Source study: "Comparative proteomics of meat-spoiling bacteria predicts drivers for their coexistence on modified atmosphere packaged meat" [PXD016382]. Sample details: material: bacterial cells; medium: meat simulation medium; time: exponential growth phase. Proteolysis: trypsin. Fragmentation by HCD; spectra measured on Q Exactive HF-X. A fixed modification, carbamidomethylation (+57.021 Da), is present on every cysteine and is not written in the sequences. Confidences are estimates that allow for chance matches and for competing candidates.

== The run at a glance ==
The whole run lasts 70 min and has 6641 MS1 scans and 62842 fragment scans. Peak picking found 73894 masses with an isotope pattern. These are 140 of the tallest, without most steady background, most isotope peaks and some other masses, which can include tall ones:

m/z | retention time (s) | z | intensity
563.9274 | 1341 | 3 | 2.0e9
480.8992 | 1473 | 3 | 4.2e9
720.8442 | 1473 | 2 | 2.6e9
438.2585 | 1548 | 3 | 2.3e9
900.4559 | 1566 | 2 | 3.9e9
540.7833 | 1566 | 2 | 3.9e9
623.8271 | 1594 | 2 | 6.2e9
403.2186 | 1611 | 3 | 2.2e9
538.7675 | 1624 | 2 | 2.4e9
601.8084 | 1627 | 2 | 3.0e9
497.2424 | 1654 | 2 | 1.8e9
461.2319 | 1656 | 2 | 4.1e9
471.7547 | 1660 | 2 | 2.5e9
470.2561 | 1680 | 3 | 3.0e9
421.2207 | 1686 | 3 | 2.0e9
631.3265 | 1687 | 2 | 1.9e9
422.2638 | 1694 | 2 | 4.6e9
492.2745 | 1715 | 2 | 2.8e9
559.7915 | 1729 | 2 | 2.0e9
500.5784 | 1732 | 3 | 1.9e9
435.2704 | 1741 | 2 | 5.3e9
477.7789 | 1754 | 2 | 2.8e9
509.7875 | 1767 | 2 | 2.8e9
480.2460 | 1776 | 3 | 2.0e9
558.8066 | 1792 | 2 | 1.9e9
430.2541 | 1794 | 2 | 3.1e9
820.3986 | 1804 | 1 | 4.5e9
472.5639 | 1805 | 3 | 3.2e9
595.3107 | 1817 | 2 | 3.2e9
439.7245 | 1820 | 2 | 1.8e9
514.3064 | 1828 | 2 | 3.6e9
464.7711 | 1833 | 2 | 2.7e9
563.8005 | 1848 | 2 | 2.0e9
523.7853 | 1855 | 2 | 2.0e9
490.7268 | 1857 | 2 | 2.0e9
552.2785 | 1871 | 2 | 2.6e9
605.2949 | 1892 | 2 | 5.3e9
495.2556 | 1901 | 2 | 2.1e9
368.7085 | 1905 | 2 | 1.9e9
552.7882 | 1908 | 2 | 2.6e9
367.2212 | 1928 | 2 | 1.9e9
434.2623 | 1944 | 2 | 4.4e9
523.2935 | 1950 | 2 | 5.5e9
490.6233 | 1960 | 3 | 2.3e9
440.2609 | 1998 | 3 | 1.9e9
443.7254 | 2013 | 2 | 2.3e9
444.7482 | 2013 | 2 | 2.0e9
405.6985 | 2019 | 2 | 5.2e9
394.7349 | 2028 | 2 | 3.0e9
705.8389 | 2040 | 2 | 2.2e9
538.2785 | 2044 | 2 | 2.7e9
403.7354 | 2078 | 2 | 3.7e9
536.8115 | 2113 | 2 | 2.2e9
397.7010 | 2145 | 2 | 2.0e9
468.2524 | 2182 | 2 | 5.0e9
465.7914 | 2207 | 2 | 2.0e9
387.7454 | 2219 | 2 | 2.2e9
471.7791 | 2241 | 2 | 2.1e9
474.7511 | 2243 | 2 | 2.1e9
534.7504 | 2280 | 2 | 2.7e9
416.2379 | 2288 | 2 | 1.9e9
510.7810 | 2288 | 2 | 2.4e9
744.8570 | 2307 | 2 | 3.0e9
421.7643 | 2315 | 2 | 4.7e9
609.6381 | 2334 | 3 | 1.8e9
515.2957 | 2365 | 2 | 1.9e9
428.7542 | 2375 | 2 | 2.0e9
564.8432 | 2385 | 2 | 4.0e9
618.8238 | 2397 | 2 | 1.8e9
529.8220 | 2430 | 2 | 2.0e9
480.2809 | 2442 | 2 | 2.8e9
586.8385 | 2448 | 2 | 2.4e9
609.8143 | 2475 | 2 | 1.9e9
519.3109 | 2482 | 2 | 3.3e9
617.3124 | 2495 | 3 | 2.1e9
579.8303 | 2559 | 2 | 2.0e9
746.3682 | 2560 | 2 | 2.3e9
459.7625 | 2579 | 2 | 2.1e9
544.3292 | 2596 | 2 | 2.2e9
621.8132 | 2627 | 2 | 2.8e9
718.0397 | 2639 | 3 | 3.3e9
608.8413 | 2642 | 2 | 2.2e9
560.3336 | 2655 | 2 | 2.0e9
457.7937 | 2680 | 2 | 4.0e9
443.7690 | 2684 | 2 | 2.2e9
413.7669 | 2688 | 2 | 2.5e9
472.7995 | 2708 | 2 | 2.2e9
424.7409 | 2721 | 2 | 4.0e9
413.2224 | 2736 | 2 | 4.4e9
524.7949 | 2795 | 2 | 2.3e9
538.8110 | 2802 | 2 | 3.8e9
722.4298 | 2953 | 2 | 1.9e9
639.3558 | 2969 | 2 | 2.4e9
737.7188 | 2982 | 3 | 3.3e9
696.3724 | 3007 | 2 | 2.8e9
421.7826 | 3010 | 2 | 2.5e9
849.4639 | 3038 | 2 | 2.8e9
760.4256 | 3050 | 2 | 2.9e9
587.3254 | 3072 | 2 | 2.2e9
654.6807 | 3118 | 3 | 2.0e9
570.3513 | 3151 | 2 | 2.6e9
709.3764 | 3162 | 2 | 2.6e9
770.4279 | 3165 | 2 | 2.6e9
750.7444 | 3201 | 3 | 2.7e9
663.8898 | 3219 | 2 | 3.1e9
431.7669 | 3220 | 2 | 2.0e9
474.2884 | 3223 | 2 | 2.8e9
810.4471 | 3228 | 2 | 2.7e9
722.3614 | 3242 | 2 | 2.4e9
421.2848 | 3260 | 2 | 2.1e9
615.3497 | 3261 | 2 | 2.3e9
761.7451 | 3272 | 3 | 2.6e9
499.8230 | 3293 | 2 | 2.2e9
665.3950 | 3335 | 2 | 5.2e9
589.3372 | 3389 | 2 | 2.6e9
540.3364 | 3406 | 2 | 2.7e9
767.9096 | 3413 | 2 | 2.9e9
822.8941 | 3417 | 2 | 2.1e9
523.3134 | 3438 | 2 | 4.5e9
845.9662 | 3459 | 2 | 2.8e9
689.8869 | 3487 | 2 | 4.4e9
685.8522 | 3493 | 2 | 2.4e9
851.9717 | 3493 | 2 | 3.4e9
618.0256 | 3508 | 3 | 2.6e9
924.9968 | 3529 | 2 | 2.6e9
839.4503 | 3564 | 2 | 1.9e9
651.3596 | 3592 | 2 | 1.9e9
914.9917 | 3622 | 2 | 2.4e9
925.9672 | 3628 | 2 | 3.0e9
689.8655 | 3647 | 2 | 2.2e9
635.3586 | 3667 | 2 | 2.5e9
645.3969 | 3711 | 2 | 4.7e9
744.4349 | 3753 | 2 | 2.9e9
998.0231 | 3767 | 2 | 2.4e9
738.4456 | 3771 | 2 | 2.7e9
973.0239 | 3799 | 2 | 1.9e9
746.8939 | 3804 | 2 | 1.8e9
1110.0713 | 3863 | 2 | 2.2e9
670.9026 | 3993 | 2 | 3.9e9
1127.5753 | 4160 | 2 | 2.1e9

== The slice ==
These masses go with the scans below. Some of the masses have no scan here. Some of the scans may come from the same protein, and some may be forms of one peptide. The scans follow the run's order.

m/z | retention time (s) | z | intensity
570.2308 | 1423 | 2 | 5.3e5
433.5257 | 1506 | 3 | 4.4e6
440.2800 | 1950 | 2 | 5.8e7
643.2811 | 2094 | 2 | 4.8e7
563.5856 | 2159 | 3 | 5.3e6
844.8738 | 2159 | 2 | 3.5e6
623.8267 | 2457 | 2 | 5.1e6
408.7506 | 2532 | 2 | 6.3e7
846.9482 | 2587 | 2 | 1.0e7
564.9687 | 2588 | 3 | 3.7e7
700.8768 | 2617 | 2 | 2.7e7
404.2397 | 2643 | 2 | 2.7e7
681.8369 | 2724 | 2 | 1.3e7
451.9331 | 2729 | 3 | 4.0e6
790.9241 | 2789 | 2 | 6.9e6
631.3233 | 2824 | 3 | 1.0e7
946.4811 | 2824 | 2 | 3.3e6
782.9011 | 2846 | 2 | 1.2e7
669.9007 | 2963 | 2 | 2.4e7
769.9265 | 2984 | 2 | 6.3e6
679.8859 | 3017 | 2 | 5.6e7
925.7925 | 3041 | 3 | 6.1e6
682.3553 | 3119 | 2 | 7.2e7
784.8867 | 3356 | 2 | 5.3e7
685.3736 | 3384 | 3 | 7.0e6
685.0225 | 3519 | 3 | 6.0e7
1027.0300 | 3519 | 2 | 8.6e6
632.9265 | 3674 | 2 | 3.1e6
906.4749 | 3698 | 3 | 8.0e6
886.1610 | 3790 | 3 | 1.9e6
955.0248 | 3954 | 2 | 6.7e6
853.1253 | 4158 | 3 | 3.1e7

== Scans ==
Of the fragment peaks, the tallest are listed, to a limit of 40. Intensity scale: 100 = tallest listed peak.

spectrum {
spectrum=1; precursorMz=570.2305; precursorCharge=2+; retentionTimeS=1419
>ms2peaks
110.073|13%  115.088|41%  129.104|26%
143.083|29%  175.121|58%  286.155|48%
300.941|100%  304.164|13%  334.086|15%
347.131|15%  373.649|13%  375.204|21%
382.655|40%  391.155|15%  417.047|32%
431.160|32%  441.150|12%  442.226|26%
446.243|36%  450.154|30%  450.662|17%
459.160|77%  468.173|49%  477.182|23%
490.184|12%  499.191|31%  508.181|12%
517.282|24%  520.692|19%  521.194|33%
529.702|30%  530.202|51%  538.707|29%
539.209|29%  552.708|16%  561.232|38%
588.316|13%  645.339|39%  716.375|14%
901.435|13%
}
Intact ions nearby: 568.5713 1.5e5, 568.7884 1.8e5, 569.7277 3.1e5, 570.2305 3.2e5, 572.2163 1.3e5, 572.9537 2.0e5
First choice: unassigned

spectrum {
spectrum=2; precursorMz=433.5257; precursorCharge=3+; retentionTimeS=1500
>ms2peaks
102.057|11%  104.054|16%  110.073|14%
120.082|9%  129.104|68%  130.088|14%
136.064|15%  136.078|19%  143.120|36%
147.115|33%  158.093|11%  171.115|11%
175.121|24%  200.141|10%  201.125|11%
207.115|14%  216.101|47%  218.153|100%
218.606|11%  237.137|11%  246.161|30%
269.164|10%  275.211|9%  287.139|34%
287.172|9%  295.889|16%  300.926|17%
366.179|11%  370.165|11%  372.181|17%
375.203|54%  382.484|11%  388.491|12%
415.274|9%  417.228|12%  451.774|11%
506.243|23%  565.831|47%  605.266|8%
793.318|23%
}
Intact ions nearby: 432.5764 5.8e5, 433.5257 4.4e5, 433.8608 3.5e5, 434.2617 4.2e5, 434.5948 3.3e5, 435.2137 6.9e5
First choice: AYRN(+0.98)GDDMEAR, probability 65%
Fragment matches: immonium E at 102.06 | immonium M at 104.05 | immonium Y at 136.08 | y_1-NH3 at 158.09 | y_1 at 175.12 | a_2 at 207.12 | y_2 at 246.16 | y_3 at 375.20 | b_4 at 506.24 | y_10-H2O++ at 605.27 | b_7 at 793.32

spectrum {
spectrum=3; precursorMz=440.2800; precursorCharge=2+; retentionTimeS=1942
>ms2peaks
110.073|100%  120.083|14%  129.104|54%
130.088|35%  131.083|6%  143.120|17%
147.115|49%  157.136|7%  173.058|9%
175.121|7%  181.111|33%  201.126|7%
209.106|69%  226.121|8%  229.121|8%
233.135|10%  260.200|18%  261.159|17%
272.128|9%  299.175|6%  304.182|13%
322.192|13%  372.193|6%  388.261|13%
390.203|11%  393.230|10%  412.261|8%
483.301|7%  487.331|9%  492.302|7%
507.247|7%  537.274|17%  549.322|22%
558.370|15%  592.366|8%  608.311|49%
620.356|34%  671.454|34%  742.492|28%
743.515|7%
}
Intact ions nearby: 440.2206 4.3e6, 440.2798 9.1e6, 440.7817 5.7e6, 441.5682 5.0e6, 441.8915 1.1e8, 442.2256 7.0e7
First choice: HAIAVGALK, probability 99%
Fragment matches: immonium H at 110.07 | y_1-H2O at 129.10 | y_1-NH3 at 130.09 | y_1 at 147.12 | a_2 at 181.11 | b_2 at 209.11 | y_2 at 260.20 | internal AVGA at 299.18 | b_3-H2O at 304.18 | b_3 at 322.19 | y_4 at 388.26 | b_4 at 393.23 | y_5 at 487.33 | b_5 at 492.30 | b_6 at 549.32 | y_6 at 558.37 | a_7 at 592.37 | b_7 at 620.36 | y_7 at 671.45 | y_8 at 742.49
Likely co-fragmented peptide: DGVAFEGGK, 2+, precursor 440.22. Ions: b_2 at 173.06 | y_3 at 261.16 | b_3 at 272.13 | y_4 at 390.20 | y_5 at 537.27 | y_6 at 608.31

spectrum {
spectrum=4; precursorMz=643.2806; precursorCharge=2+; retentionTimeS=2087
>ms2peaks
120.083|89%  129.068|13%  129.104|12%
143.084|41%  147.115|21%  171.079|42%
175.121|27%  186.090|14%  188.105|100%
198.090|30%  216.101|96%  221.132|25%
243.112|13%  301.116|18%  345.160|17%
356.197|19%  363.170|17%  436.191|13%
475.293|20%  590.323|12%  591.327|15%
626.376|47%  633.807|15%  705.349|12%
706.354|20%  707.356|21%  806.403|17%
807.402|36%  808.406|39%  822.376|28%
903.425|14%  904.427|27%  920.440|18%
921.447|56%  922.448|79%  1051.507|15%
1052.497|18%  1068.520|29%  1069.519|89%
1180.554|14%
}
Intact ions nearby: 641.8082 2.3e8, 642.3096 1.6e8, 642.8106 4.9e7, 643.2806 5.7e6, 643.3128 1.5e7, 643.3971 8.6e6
First choice: ANDYSDALCEK, probability 90%
Fragment matches: y_1-H2O at 129.10 | y_1 at 147.12 | b_2 at 186.09 | b_3 at 301.12 | y_3 at 436.19 | y_7 at 822.38

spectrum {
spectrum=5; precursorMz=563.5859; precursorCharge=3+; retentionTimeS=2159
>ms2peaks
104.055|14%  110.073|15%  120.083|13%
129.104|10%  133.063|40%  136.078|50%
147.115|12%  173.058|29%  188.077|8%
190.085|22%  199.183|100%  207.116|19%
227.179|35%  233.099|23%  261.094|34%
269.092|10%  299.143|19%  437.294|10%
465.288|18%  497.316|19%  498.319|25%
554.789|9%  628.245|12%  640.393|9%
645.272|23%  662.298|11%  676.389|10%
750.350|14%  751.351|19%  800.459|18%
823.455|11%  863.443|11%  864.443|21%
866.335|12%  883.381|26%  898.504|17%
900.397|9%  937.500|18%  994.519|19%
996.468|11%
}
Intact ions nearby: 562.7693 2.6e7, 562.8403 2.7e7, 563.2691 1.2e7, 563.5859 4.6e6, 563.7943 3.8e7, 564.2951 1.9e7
First choice: AYTTDFEHYQNDGK, probability 60%
Fragment matches: immonium H at 110.07 | immonium F at 120.08 | immonium Y at 136.08 | y_1 at 147.12 | a_2 at 207.12

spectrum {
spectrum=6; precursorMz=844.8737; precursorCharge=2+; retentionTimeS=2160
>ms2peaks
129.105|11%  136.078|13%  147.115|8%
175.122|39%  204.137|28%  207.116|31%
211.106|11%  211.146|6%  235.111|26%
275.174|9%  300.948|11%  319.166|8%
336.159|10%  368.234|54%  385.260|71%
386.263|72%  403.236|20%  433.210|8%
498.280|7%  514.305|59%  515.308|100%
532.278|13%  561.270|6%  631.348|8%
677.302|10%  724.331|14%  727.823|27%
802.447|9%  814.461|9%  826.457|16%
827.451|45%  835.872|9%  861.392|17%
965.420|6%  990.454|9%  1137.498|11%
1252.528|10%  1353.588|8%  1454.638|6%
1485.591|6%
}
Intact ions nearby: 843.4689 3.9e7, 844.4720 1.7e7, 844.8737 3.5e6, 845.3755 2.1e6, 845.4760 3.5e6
First choice: AYTTDFEHYQNDGK, probability 99%
Fragment matches: y_1-H2O at 129.11 | immonium Y at 136.08 | y_1 at 147.12 | y_2 at 204.14 | a_2 at 207.12 | b_2 at 235.11 | y_3 at 319.17 | b_3 at 336.16 | y_4 at 433.21 | y_5 at 561.27 | y_11++ at 677.30 | y_6 at 724.33 | y_12++ at 727.82 | prec-H2O++ at 835.87 | y_7 at 861.39 | b_8 at 965.42 | y_10 at 1252.53 | y_11 at 1353.59 | y_12 at 1454.64

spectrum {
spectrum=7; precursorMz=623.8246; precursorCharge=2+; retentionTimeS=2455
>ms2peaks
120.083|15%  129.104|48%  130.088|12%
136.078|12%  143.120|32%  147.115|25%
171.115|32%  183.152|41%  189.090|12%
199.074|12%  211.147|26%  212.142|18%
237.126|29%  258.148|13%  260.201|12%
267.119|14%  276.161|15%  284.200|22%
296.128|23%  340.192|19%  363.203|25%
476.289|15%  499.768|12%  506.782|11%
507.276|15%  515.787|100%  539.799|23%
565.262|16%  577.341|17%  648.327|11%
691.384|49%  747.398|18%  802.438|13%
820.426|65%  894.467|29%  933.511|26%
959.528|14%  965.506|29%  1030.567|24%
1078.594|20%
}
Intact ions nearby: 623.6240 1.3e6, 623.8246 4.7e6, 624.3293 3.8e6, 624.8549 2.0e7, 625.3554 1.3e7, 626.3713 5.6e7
First choice: ESPLENTLSTR, probability 99%
Fragment matches: internal PL-CO at 183.15 | a_2 at 189.09 | b_2-H2O at 199.07 | internal PL at 211.15 | b_3-H2O at 296.13 | internal PLE at 340.19 | y_3 at 363.20 | y_4 at 476.29 | y_9-H2O++ at 506.78 | y_9-NH3++ at 507.28 | y_9++ at 515.79 | y_5 at 577.34 | y_6 at 691.38 | y_7 at 820.43 | y_8 at 933.51 | y_9 at 1030.57

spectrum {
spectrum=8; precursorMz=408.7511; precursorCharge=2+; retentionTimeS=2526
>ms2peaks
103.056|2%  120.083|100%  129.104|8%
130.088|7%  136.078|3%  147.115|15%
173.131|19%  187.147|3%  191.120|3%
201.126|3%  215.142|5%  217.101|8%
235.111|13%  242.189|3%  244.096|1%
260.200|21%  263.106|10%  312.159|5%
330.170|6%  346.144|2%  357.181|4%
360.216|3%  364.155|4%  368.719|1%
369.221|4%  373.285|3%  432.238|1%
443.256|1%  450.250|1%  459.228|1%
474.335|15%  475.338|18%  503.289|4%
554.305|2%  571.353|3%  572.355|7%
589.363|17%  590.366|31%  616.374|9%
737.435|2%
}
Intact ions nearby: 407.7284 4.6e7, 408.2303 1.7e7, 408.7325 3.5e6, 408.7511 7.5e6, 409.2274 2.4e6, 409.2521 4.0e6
First choice: TVENIIK, probability 60%; SLINEIK, probability 20%
The evidence is split between these peptides.
Fragment matches for the leading candidate: y_1-H2O at 129.10 | y_1-NH3 at 130.09 | y_1 at 147.12 | a_2 at 173.13 | b_2 at 201.13 | y_2-H2O at 242.19 | y_2 at 260.20 | b_3-H2O at 312.16 | b_3 at 330.17 | internal ENI at 357.18 | y_3 at 373.29 | y_5 at 616.37

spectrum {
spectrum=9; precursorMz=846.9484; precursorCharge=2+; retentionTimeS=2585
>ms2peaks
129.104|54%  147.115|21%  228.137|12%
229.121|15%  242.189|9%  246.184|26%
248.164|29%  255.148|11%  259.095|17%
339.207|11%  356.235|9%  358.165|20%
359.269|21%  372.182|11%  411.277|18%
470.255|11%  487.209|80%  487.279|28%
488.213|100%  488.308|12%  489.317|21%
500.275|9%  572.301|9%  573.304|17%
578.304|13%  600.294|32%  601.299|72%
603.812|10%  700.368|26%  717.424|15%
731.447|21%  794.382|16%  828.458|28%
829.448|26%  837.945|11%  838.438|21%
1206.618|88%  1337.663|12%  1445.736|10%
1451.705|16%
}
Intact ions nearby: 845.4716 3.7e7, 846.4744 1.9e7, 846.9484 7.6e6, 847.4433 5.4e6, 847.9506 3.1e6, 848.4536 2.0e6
First choice: KLNMPTTLSECGITK, probability 99%
Fragment matches: y_1-H2O at 129.10 | y_1 at 147.12 | b_2 at 242.19 | y_2 at 248.16 | b_3-NH3 at 339.21 | b_3 at 356.24 | b_4 at 487.28 | internal PTTLS at 500.28 | y_5 at 578.30 | y_11++ at 603.81 | y_7 at 794.38 | prec-H2O++ at 837.95 | prec-NH3++ at 838.44 | y_11 at 1206.62 | y_12 at 1337.66 | b_13 at 1445.74 | y_13 at 1451.71

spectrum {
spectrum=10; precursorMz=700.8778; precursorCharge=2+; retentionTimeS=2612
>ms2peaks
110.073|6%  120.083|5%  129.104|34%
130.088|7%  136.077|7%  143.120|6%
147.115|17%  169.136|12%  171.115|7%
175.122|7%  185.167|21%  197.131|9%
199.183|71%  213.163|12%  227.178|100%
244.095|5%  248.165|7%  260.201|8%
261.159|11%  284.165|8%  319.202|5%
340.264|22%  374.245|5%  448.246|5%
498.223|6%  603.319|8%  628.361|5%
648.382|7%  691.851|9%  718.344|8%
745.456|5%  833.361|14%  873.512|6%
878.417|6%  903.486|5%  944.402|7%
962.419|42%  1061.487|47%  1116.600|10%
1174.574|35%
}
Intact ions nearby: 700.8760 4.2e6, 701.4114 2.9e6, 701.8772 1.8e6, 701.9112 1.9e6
First choice: ILIVEDDNDINK, probability 99%
Fragment matches: y_1-H2O at 129.10 | y_1-NH3 at 130.09 | y_1 at 147.12 | internal IV-CO at 185.17 | a_2 at 199.18 | internal IV at 213.16 | b_2 at 227.18 | y_2 at 261.16 | b_3 at 340.26 | y_3 at 374.25 | y_5 at 603.32 | y_6 at 718.34 | y_8-H2O at 944.40 | y_8 at 962.42 | y_9 at 1061.49 | y_10 at 1174.57

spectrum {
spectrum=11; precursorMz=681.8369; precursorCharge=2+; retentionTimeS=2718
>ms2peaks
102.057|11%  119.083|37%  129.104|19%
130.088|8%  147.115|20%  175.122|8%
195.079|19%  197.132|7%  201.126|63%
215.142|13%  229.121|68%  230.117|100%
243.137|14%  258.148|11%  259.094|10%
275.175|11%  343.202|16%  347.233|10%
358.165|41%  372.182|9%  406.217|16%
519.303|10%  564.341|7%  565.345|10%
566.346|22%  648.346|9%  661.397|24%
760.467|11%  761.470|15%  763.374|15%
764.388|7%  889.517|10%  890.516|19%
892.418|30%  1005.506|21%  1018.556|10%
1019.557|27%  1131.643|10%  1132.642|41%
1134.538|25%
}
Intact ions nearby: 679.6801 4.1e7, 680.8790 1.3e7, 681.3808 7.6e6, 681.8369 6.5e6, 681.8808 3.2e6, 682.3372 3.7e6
First choice: VEEIEDELMQK, probability 99%
Fragment matches: immonium E at 102.06 | y_1-H2O at 129.10 | y_1-NH3 at 130.09 | y_1 at 147.12 | a_2 at 201.13 | internal EI-CO at 215.14 | b_2 at 229.12 | internal EI at 243.14 | y_2-NH3 at 258.15 | internal EE at 259.09 | y_2 at 275.18 | b_3 at 358.17 | internal EEI at 372.18 | y_3 at 406.22 | y_4 at 519.30 | y_5 at 648.35 | y_6 at 763.37 | y_7 at 892.42 | y_8 at 1005.51

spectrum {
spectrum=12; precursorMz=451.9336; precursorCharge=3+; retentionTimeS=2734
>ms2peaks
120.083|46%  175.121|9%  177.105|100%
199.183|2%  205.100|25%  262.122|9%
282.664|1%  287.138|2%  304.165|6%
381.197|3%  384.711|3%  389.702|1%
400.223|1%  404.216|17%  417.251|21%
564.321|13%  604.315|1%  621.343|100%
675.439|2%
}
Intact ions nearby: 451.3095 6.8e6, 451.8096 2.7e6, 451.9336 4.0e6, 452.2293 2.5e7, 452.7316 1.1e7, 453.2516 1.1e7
First choice: M(+15.99)NTLLLQHVIR, probability 60%
Fragment matches: y_1 at 175.12

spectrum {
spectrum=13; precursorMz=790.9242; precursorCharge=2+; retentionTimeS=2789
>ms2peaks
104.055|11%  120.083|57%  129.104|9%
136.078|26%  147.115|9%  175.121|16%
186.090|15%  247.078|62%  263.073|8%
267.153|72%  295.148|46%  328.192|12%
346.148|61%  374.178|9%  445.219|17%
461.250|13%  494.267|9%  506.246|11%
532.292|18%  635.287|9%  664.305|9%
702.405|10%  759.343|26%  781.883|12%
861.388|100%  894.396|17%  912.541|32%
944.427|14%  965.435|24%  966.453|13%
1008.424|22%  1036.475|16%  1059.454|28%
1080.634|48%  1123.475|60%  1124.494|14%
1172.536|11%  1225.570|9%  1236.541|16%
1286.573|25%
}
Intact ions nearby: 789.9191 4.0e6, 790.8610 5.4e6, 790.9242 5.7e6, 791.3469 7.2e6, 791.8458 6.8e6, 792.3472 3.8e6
First choice: ANNSNPAPIGIAWQK, probability 90%
Fragment matches: y_1-H2O at 129.10 | y_1 at 147.12 | b_2 at 186.09 | y_4 at 532.29 | y_6 at 702.41 | y_8 at 912.54 | y_10 at 1080.63
Likely co-fragmented peptide: MDVLDM(+15.99)PEEMAER, 2+, precursor 791.35. Ions: y_1 at 175.12 | b_2 at 247.08 | b_3 at 346.15 | y_4 at 506.25 | y_5 at 635.29 | y_7 at 861.39 | y_8 at 1008.42 | y_10 at 1236.54

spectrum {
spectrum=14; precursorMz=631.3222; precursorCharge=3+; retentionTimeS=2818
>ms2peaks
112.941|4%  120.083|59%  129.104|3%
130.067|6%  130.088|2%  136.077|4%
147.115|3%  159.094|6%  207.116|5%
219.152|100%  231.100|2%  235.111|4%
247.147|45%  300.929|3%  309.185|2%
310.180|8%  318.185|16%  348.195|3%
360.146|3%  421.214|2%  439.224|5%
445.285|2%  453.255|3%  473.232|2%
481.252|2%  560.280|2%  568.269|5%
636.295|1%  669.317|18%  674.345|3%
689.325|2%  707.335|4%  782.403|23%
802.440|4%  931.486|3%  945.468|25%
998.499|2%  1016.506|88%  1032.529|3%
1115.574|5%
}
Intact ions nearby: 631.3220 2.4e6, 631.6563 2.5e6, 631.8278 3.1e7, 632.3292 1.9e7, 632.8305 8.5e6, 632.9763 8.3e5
First choice: TDKETVWTEDEINAIK, probability 90%
Fragment matches: y_1-H2O at 129.10 | y_1-NH3 at 130.09 | y_1 at 147.12 | immonium W at 159.09 | y_4 at 445.29 | b_6 at 674.35 | y_7 at 802.44 | y_8 at 931.49 | y_9 at 1032.53
Likely co-fragmented peptide: FVAYLTEEYK, 2+, precursor 631.83. Ions: b_2 at 247.15 | y_2 at 310.18 | b_3 at 318.19 | y_3 at 439.22 | b_4 at 481.25 | y_4 at 568.27 | y_5 at 669.32 | y_6 at 782.40 | y_7 at 945.47 | y_8 at 1016.51 | y_9 at 1115.57

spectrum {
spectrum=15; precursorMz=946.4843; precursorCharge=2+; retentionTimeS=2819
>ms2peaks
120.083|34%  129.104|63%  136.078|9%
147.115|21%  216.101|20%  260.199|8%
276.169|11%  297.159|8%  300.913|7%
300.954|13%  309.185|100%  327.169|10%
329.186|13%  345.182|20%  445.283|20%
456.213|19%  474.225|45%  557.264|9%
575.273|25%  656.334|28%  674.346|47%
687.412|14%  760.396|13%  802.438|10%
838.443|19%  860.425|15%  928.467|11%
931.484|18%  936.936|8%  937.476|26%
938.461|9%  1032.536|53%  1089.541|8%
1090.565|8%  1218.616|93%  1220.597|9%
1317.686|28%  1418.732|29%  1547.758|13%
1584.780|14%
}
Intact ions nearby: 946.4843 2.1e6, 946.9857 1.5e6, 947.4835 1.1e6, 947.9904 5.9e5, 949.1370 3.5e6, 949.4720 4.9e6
The same neutral mass as scan 14, at another charge and at about the same time. The peaks in common include scan 14's b_6, y_1, y_4, y_7, y_8 and y_9.
First choice: TDKETVWTEDEINAIK, probability 99%
Fragment matches: y_1-H2O at 129.10 | y_1 at 147.12 | y_2 at 260.20 | b_3-H2O at 327.17 | b_3 at 345.18 | y_4 at 445.28 | b_4-H2O at 456.21 | b_4 at 474.23 | b_5-H2O at 557.26 | b_5 at 575.27 | b_6-H2O at 656.33 | b_6 at 674.35 | y_6 at 687.41 | y_7 at 802.44 | y_14++ at 838.44 | b_7 at 860.43 | y_8 at 931.48 | prec-H2O++ at 937.48 | y_9 at 1032.54 | y_10 at 1218.62 | y_11 at 1317.69 | y_12 at 1418.73

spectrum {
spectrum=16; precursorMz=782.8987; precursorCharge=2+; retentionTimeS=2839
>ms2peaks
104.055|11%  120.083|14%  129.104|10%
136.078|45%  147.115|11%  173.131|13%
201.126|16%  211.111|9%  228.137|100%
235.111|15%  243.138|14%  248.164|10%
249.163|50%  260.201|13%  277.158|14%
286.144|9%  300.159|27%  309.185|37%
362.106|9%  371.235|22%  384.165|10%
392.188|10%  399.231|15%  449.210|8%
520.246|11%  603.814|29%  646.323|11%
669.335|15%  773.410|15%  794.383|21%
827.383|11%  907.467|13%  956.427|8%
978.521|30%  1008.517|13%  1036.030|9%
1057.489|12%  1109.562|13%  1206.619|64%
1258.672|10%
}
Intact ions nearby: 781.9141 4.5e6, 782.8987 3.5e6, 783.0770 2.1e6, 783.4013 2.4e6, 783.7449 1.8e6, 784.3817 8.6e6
Against scan 9, the neutral mass is about 128.10 Da lighter. The peaks in common include that scan's y_1, y_2, y_7, y_11 and y_11++. Shifted by that mass: scan 9's b_3 to 228.14 (b_2 here).
First choice: LNMPTTLSECGITK, probability 99%
Fragment matches: immonium M at 104.06 | y_1-H2O at 129.10 | y_1 at 147.12 | b_2-NH3 at 211.11 | b_2 at 228.14 | y_2 at 248.16 | internal PTT at 300.16 | y_11++ at 603.81 | y_12++ at 669.34 | y_7 at 794.38 | y_8 at 907.47 | y_9 at 1008.52 | y_10 at 1109.56 | y_11 at 1206.62

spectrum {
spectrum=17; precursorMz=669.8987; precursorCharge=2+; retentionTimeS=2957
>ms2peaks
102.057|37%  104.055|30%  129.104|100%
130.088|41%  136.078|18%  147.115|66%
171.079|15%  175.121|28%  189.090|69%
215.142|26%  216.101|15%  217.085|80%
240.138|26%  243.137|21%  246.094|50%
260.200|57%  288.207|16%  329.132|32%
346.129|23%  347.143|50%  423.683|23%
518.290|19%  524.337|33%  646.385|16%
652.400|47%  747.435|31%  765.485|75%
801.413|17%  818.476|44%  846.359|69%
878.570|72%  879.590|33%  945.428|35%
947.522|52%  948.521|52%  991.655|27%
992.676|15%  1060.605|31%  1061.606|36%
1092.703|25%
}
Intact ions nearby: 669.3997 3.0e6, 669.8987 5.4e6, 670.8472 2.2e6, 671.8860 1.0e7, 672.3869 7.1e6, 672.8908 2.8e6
First choice: MNTLLLQHVIR at M+1, probability 99%
Fragment matches: immonium M at 104.06 | y_1 at 175.12 | b_2 at 246.09 | y_2 at 288.21 | b_3-H2O at 329.13 | b_3 at 347.14 | y_4 at 524.34 | y_5 at 652.40 | y_6 at 765.49 | y_7 at 878.57 | y_8 at 991.66 | y_9 at 1092.70

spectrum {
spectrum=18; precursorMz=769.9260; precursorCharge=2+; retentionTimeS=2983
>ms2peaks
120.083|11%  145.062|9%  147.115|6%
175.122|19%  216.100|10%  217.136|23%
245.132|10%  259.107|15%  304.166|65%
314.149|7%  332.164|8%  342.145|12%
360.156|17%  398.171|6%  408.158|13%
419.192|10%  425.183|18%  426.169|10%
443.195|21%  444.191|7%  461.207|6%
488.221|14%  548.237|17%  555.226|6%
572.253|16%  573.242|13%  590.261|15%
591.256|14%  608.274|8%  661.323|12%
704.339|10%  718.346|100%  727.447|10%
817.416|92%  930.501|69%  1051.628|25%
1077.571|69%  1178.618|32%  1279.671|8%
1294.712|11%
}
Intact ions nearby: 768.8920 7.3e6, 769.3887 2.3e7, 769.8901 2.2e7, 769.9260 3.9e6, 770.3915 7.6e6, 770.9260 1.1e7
First choice: not identified

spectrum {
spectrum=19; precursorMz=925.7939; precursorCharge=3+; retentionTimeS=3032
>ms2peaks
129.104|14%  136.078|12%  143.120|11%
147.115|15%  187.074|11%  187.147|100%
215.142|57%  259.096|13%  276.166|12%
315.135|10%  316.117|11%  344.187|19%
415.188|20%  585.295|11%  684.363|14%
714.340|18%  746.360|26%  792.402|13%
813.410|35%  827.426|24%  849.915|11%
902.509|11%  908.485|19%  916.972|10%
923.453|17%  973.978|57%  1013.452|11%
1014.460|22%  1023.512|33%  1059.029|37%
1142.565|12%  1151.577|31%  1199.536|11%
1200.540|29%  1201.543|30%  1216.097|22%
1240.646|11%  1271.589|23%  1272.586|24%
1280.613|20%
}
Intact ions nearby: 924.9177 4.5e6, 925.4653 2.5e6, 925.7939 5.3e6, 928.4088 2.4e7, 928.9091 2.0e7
First choice: none found

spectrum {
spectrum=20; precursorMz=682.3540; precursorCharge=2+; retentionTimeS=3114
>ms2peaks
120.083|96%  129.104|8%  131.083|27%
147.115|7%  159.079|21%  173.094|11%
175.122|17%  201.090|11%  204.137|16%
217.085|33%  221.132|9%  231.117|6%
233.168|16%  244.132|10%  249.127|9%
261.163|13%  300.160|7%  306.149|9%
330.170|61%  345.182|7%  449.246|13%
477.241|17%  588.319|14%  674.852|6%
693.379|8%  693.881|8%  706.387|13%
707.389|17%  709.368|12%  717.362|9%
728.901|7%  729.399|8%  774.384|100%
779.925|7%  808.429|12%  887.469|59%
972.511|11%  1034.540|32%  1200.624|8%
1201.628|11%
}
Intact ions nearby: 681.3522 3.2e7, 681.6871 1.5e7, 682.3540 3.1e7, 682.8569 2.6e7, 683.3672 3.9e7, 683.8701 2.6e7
First choice: TDLFIGENALDR, probability 99%
Fragment matches: immonium F at 120.08 | y_1 at 175.12 | b_2 at 217.09 | internal LF-CO at 233.17 | internal LF at 261.16 | internal IGE at 300.16 | b_3 at 330.17 | a_4 at 449.25 | b_4 at 477.24 | y_5 at 588.32 | y_6 at 717.36 | y_7 at 774.38 | y_8 at 887.47 | y_9 at 1034.54

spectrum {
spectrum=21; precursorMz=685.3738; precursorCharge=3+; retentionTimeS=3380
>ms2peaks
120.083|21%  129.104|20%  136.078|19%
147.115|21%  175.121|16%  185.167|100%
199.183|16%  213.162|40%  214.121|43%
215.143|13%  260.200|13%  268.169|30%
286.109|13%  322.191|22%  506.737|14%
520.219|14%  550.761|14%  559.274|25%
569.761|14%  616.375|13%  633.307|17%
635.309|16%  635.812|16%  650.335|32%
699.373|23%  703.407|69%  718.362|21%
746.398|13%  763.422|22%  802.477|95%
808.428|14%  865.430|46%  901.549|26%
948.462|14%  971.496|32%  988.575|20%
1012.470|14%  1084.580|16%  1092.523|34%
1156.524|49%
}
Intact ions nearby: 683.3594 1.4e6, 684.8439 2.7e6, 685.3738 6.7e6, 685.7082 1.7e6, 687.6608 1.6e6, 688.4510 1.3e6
First choice: QHVGDLLSDTSVVSENLLK, probability 99%
Fragment matches: y_1-H2O at 129.10 | y_1 at 147.12 | y_2 at 260.20 | b_5-NH3 at 520.22 | y_5 at 616.38 | b_6-NH3 at 633.31 | b_6 at 650.34 | y_6 at 703.41 | b_7-NH3 at 746.40 | b_7 at 763.42 | y_7 at 802.48 | y_15-NH3++ at 808.43 | y_8 at 901.55 | b_9-NH3 at 948.46 | y_9 at 988.58

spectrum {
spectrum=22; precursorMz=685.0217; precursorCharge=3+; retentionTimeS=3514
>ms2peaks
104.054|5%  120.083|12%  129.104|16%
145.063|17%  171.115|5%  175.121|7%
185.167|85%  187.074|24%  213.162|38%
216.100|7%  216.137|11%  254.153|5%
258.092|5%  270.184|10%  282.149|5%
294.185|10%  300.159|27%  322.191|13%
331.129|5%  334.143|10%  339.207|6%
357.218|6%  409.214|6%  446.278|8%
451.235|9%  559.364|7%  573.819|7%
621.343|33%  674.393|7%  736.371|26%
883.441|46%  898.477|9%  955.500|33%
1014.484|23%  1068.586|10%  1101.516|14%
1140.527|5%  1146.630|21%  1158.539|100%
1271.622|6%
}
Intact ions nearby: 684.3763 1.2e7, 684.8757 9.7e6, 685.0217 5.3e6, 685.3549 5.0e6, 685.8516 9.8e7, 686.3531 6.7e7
First choice: SGADDFVSKPFDLDILSAR, probability 90%
Fragment matches: immonium F at 120.08 | b_2 at 145.06 | y_1 at 175.12 | b_3 at 216.10 | b_4 at 331.13 | y_4 at 446.28 | y_5 at 559.36 | y_10++ at 573.82 | y_6 at 674.39 | y_10 at 1146.63
Likely co-fragmented peptide: VLGSMFDGIEFR, 2+, precursor 685.85. Ions: b_2 at 213.16 | b_3 at 270.18 | y_2 at 322.19 | b_4 at 357.22 | y_3 at 451.24 | y_5 at 621.34 | y_6 at 736.37 | y_7 at 883.44 | y_8 at 1014.48 | y_9 at 1101.52 | y_10 at 1158.54 | y_11 at 1271.62

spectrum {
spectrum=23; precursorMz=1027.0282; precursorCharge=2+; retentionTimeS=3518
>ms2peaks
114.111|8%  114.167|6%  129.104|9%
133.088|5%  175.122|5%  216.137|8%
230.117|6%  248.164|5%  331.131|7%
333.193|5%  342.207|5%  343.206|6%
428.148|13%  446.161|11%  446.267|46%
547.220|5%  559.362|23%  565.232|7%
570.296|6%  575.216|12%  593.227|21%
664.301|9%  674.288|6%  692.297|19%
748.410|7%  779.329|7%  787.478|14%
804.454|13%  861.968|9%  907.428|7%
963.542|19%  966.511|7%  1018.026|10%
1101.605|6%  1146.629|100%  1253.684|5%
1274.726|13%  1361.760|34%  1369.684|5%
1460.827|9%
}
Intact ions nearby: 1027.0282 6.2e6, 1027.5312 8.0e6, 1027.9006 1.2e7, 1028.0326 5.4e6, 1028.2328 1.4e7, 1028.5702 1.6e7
Same neutral mass as scan 22, in a different charge state and at about the same time. Shared peaks include that scan's b_4, y_1, y_5 and y_10.
First choice: SGADDFVSKPFDLDILSAR, probability 99%
Fragment matches: y_1 at 175.12 | internal SK at 216.14 | b_4 at 331.13 | y_3 at 333.19 | internal LDI at 342.21 | b_5-H2O at 428.15 | b_5 at 446.16 | y_5 at 559.36 | a_6 at 565.23 | b_6-H2O at 575.22 | b_6 at 593.23 | a_7 at 664.30 | b_7-H2O at 674.29 | b_7 at 692.30 | b_8 at 779.33 | y_7 at 787.48 | y_14++ at 804.45 | y_15++ at 861.97 | b_9 at 907.43 | prec-H2O++ at 1018.03 | y_10 at 1146.63 | y_11 at 1274.73 | y_12 at 1361.76 | y_13 at 1460.83

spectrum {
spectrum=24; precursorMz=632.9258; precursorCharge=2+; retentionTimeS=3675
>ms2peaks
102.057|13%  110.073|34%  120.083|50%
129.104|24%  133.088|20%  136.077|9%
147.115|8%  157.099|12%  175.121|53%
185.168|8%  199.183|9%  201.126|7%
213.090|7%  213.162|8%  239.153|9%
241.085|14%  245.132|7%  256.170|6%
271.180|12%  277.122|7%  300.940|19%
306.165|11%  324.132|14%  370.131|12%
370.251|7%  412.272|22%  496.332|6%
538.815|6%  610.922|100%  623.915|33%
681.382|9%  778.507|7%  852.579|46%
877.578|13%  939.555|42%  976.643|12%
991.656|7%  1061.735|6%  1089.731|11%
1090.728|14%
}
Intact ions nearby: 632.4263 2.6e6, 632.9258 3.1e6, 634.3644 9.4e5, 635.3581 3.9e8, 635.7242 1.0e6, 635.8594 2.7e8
First choice: no peptide assigned

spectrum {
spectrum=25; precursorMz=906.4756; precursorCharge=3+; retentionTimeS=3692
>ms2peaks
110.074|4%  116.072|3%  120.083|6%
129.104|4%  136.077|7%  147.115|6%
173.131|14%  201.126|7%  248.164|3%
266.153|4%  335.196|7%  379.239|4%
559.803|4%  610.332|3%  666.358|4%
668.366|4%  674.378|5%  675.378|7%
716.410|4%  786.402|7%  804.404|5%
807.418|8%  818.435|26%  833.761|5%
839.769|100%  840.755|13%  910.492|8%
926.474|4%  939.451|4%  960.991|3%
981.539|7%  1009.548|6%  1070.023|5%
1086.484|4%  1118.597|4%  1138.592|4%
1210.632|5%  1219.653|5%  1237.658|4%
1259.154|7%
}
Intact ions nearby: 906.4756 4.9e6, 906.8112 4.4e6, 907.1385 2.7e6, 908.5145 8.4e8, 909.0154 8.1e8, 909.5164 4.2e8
First choice: TVPPAITADTGM(+15.99)DVLTHALEAYVSTK, probability 99%
Fragment matches: immonium H at 110.07 | y_2-NH3++ at 116.07 | y_1-H2O at 129.10 | immonium Y at 136.08 | y_1 at 147.12 | a_2 at 173.13 | b_2 at 201.13 | y_2 at 248.16 | internal PPA at 266.15 | y_3 at 335.20 | internal PPAI at 379.24 | y_10++ at 559.80 | y_11++ at 610.33 | y_6 at 668.37 | y_13++ at 716.41 | y_23+++ at 807.42 | y_24+++ at 839.77 | y_8 at 910.49 | y_17++ at 926.47 | y_9 at 981.54 | y_20++ at 1070.02 | y_10 at 1118.60 | y_23++ at 1210.63 | y_11 at 1219.65 | y_24++ at 1259.15

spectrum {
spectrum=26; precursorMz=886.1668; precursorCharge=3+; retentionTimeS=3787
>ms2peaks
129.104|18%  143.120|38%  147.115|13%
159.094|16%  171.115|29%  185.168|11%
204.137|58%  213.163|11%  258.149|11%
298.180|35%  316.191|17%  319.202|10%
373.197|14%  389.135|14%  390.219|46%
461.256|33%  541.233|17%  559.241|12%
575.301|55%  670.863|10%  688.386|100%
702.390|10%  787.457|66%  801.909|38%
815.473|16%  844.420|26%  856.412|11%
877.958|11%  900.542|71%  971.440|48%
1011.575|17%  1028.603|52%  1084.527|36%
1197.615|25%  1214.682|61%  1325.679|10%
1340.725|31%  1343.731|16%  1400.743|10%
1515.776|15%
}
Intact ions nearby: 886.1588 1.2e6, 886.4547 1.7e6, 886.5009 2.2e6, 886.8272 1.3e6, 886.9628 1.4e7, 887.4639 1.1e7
First choice: AMKYPIVTDAILPDEAILDAELVR, probability 60%
Fragment matches: y_12++ at 670.86 | y_6 at 702.39 | y_7 at 815.47 | y_12 at 1340.73

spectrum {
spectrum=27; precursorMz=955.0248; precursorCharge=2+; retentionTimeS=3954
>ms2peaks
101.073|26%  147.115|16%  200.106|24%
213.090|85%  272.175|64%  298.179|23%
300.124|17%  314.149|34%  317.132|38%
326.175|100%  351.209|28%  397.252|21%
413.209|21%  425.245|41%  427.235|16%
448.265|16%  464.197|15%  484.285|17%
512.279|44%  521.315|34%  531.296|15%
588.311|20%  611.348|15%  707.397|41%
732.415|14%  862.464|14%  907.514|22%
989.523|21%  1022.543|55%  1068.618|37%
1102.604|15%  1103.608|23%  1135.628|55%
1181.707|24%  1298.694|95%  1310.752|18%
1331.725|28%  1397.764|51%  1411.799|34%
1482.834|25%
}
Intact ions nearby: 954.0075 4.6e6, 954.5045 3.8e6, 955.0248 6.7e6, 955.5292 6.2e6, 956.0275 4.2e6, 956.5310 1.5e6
First choice: VSPDIVYIDTVWGIGFK, probability 99%
Fragment matches: y_1 at 147.12 | internal SPD at 300.12 | internal PDI at 326.18 | y_3 at 351.21 | internal SPDI at 413.21 | internal PDIV at 425.25 | a_5 at 484.29 | b_5 at 512.28 | y_5 at 521.32 | internal PDIVY at 588.31 | b_6 at 611.35 | y_6 at 707.40 | y_8 at 907.51 | y_9 at 1022.54 | y_10 at 1135.63 | y_11 at 1298.69 | y_12 at 1397.76
Likely co-fragmented peptide: AQNLATELLPVIDNLER, 2+, precursor 955.04. Ions: b_2 at 200.11 | b_3 at 314.15 | b_4 at 427.24 | y_4 at 531.30 | y_9 at 1068.62 | y_10 at 1181.71 | y_11 at 1310.75 | y_12 at 1411.80 | y_13 at 1482.83

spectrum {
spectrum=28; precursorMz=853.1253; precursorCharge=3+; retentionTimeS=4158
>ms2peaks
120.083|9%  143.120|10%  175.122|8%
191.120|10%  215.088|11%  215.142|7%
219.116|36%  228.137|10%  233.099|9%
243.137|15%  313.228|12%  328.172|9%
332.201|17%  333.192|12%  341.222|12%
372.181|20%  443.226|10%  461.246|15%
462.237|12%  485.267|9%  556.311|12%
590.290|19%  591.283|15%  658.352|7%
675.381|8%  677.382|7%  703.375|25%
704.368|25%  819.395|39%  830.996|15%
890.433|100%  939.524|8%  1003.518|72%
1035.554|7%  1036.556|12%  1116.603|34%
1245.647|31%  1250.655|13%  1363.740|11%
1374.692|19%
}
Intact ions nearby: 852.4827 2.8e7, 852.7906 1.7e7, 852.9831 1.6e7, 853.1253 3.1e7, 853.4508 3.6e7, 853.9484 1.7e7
First choice: MTLTTMGCPLADVITEHIIQALK at M+1, probability 45%; IEAAGLTKEHAEIVSDVLTFADAR at M+1, probability 5%
The evidence is split between these peptides.
Fragment matches for the leading candidate: b_2-H2O at 215.09 | b_2 at 233.10 | b_3-H2O at 328.17 | y_15++ at 831.00 | y_17++ at 939.52

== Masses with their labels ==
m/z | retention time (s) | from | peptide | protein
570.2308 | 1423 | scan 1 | unassigned | -
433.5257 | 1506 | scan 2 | AYRN(+0.98)GDDMEAR (uncertain) | 1-propanol dehydrogenase PduQ (A0AAW9JT90), if the peptide is right
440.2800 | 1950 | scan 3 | HAIAVGALK | 1-propanol dehydrogenase PduQ (A0AAW9JT90)
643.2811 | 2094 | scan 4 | ANDYSDALCEK | 1-propanol dehydrogenase PduQ (A0AAW9JT90)
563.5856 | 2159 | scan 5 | AYTTDFEHYQNDGK (uncertain) | Effector binding domain-containing protein (A0AAW9JUD6), if the peptide is right
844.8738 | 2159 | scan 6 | AYTTDFEHYQNDGK | Effector binding domain-containing protein (A0AAW9JUD6)
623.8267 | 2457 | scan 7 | ESPLENTLSTR | RDD family protein (A0AAW9K2P3)
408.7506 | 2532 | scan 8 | TVENIIK (uncertain) | -
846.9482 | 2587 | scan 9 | KLNMPTTLSECGITK | 1-propanol dehydrogenase PduQ (A0AAW9JT90)
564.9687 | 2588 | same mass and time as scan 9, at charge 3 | KLNMPTTLSECGITK | 1-propanol dehydrogenase PduQ (A0AAW9JT90)
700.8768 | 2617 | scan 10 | ILIVEDDNDINK | Response regulator transcription factor (A0AAW9JN19)
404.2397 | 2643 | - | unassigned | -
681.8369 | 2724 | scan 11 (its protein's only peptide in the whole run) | VEEIEDELMQK | DUF2200 domain-containing protein (A0AAW9JX32) (rests on one peptide)
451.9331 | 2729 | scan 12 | M(+15.99)NTLLLQHVIR (uncertain) | 1-propanol dehydrogenase PduQ (A0AAW9JT90), if the peptide is right
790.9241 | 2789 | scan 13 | ANNSNPAPIGIAWQK | Effector binding domain-containing protein (A0AAW9JUD6)
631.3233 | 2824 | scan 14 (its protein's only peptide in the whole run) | TDKETVWTEDEINAIK | Metal-sulfur cluster assembly factor (A0AAW9K9Z9) (rests on one peptide)
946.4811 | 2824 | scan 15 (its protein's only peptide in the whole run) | TDKETVWTEDEINAIK | Metal-sulfur cluster assembly factor (A0AAW9K9Z9) (rests on one peptide)
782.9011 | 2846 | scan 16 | LNMPTTLSECGITK | 1-propanol dehydrogenase PduQ (A0AAW9JT90)
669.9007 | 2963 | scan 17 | MNTLLLQHVIR at M+1 | 1-propanol dehydrogenase PduQ (A0AAW9JT90)
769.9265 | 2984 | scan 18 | unassigned | -
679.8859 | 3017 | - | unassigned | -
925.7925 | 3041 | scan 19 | unassigned | -
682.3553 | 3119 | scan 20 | TDLFIGENALDR | 1-propanol dehydrogenase PduQ (A0AAW9JT90)
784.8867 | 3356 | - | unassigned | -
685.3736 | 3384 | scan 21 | QHVGDLLSDTSVVSENLLK | RDD family protein (A0AAW9K2P3)
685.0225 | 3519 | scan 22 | SGADDFVSKPFDLDILSAR | Response regulator transcription factor (A0AAW9JN19)
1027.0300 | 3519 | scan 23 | SGADDFVSKPFDLDILSAR | Response regulator transcription factor (A0AAW9JN19)
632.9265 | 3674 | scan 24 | unassigned | -
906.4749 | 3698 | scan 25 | TVPPAITADTGM(+15.99)DVLTHALEAYVSTK | 1-propanol dehydrogenase PduQ (A0AAW9JT90)
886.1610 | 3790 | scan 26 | AMKYPIVTDAILPDEAILDAELVR (uncertain) | 1-propanol dehydrogenase PduQ (A0AAW9JT90), if the peptide is right
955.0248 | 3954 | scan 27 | VSPDIVYIDTVWGIGFK | Response regulator transcription factor (A0AAW9JN19)
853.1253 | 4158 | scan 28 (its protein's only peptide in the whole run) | MTLTTMGCPLADVITEHIIQALK at M+1 (only a guess) | Metal-sulfur cluster assembly factor (A0AAW9K9Z9), if the peptide is right (rests on one peptide)

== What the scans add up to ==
- Scans 3, 4, 9, 16, 17, 20 and 25: 7 peptides of 1-propanol dehydrogenase PduQ (RAK27_04030, A0AAW9JT90). These scans cover residues 8-19, 164-200, 262-272, 323-337 and 345-353 of its 378 residues. Scans 2, 12 and 26 may belong here too.
- Scans 6 and 13: 2 peptides of Effector binding domain-containing protein (RAK27_09430, A0AAW9JUD6). These scans cover residues 17-31 and 106-119 of its 128 residues. Scan 5 may belong here too.
- Scans 7 and 21: 2 peptides of RDD family protein (RAK27_04990, A0AAW9K2P3). These scans cover residues 71-81 and 230-248 of its 255 residues.
- Scans 10, 22, 23 and 27: 3 peptides of Response regulator transcription factor (RAK27_04955, A0AAW9JN19). These scans cover residues 4-15, 93-111 and 209-225 of its 229 residues.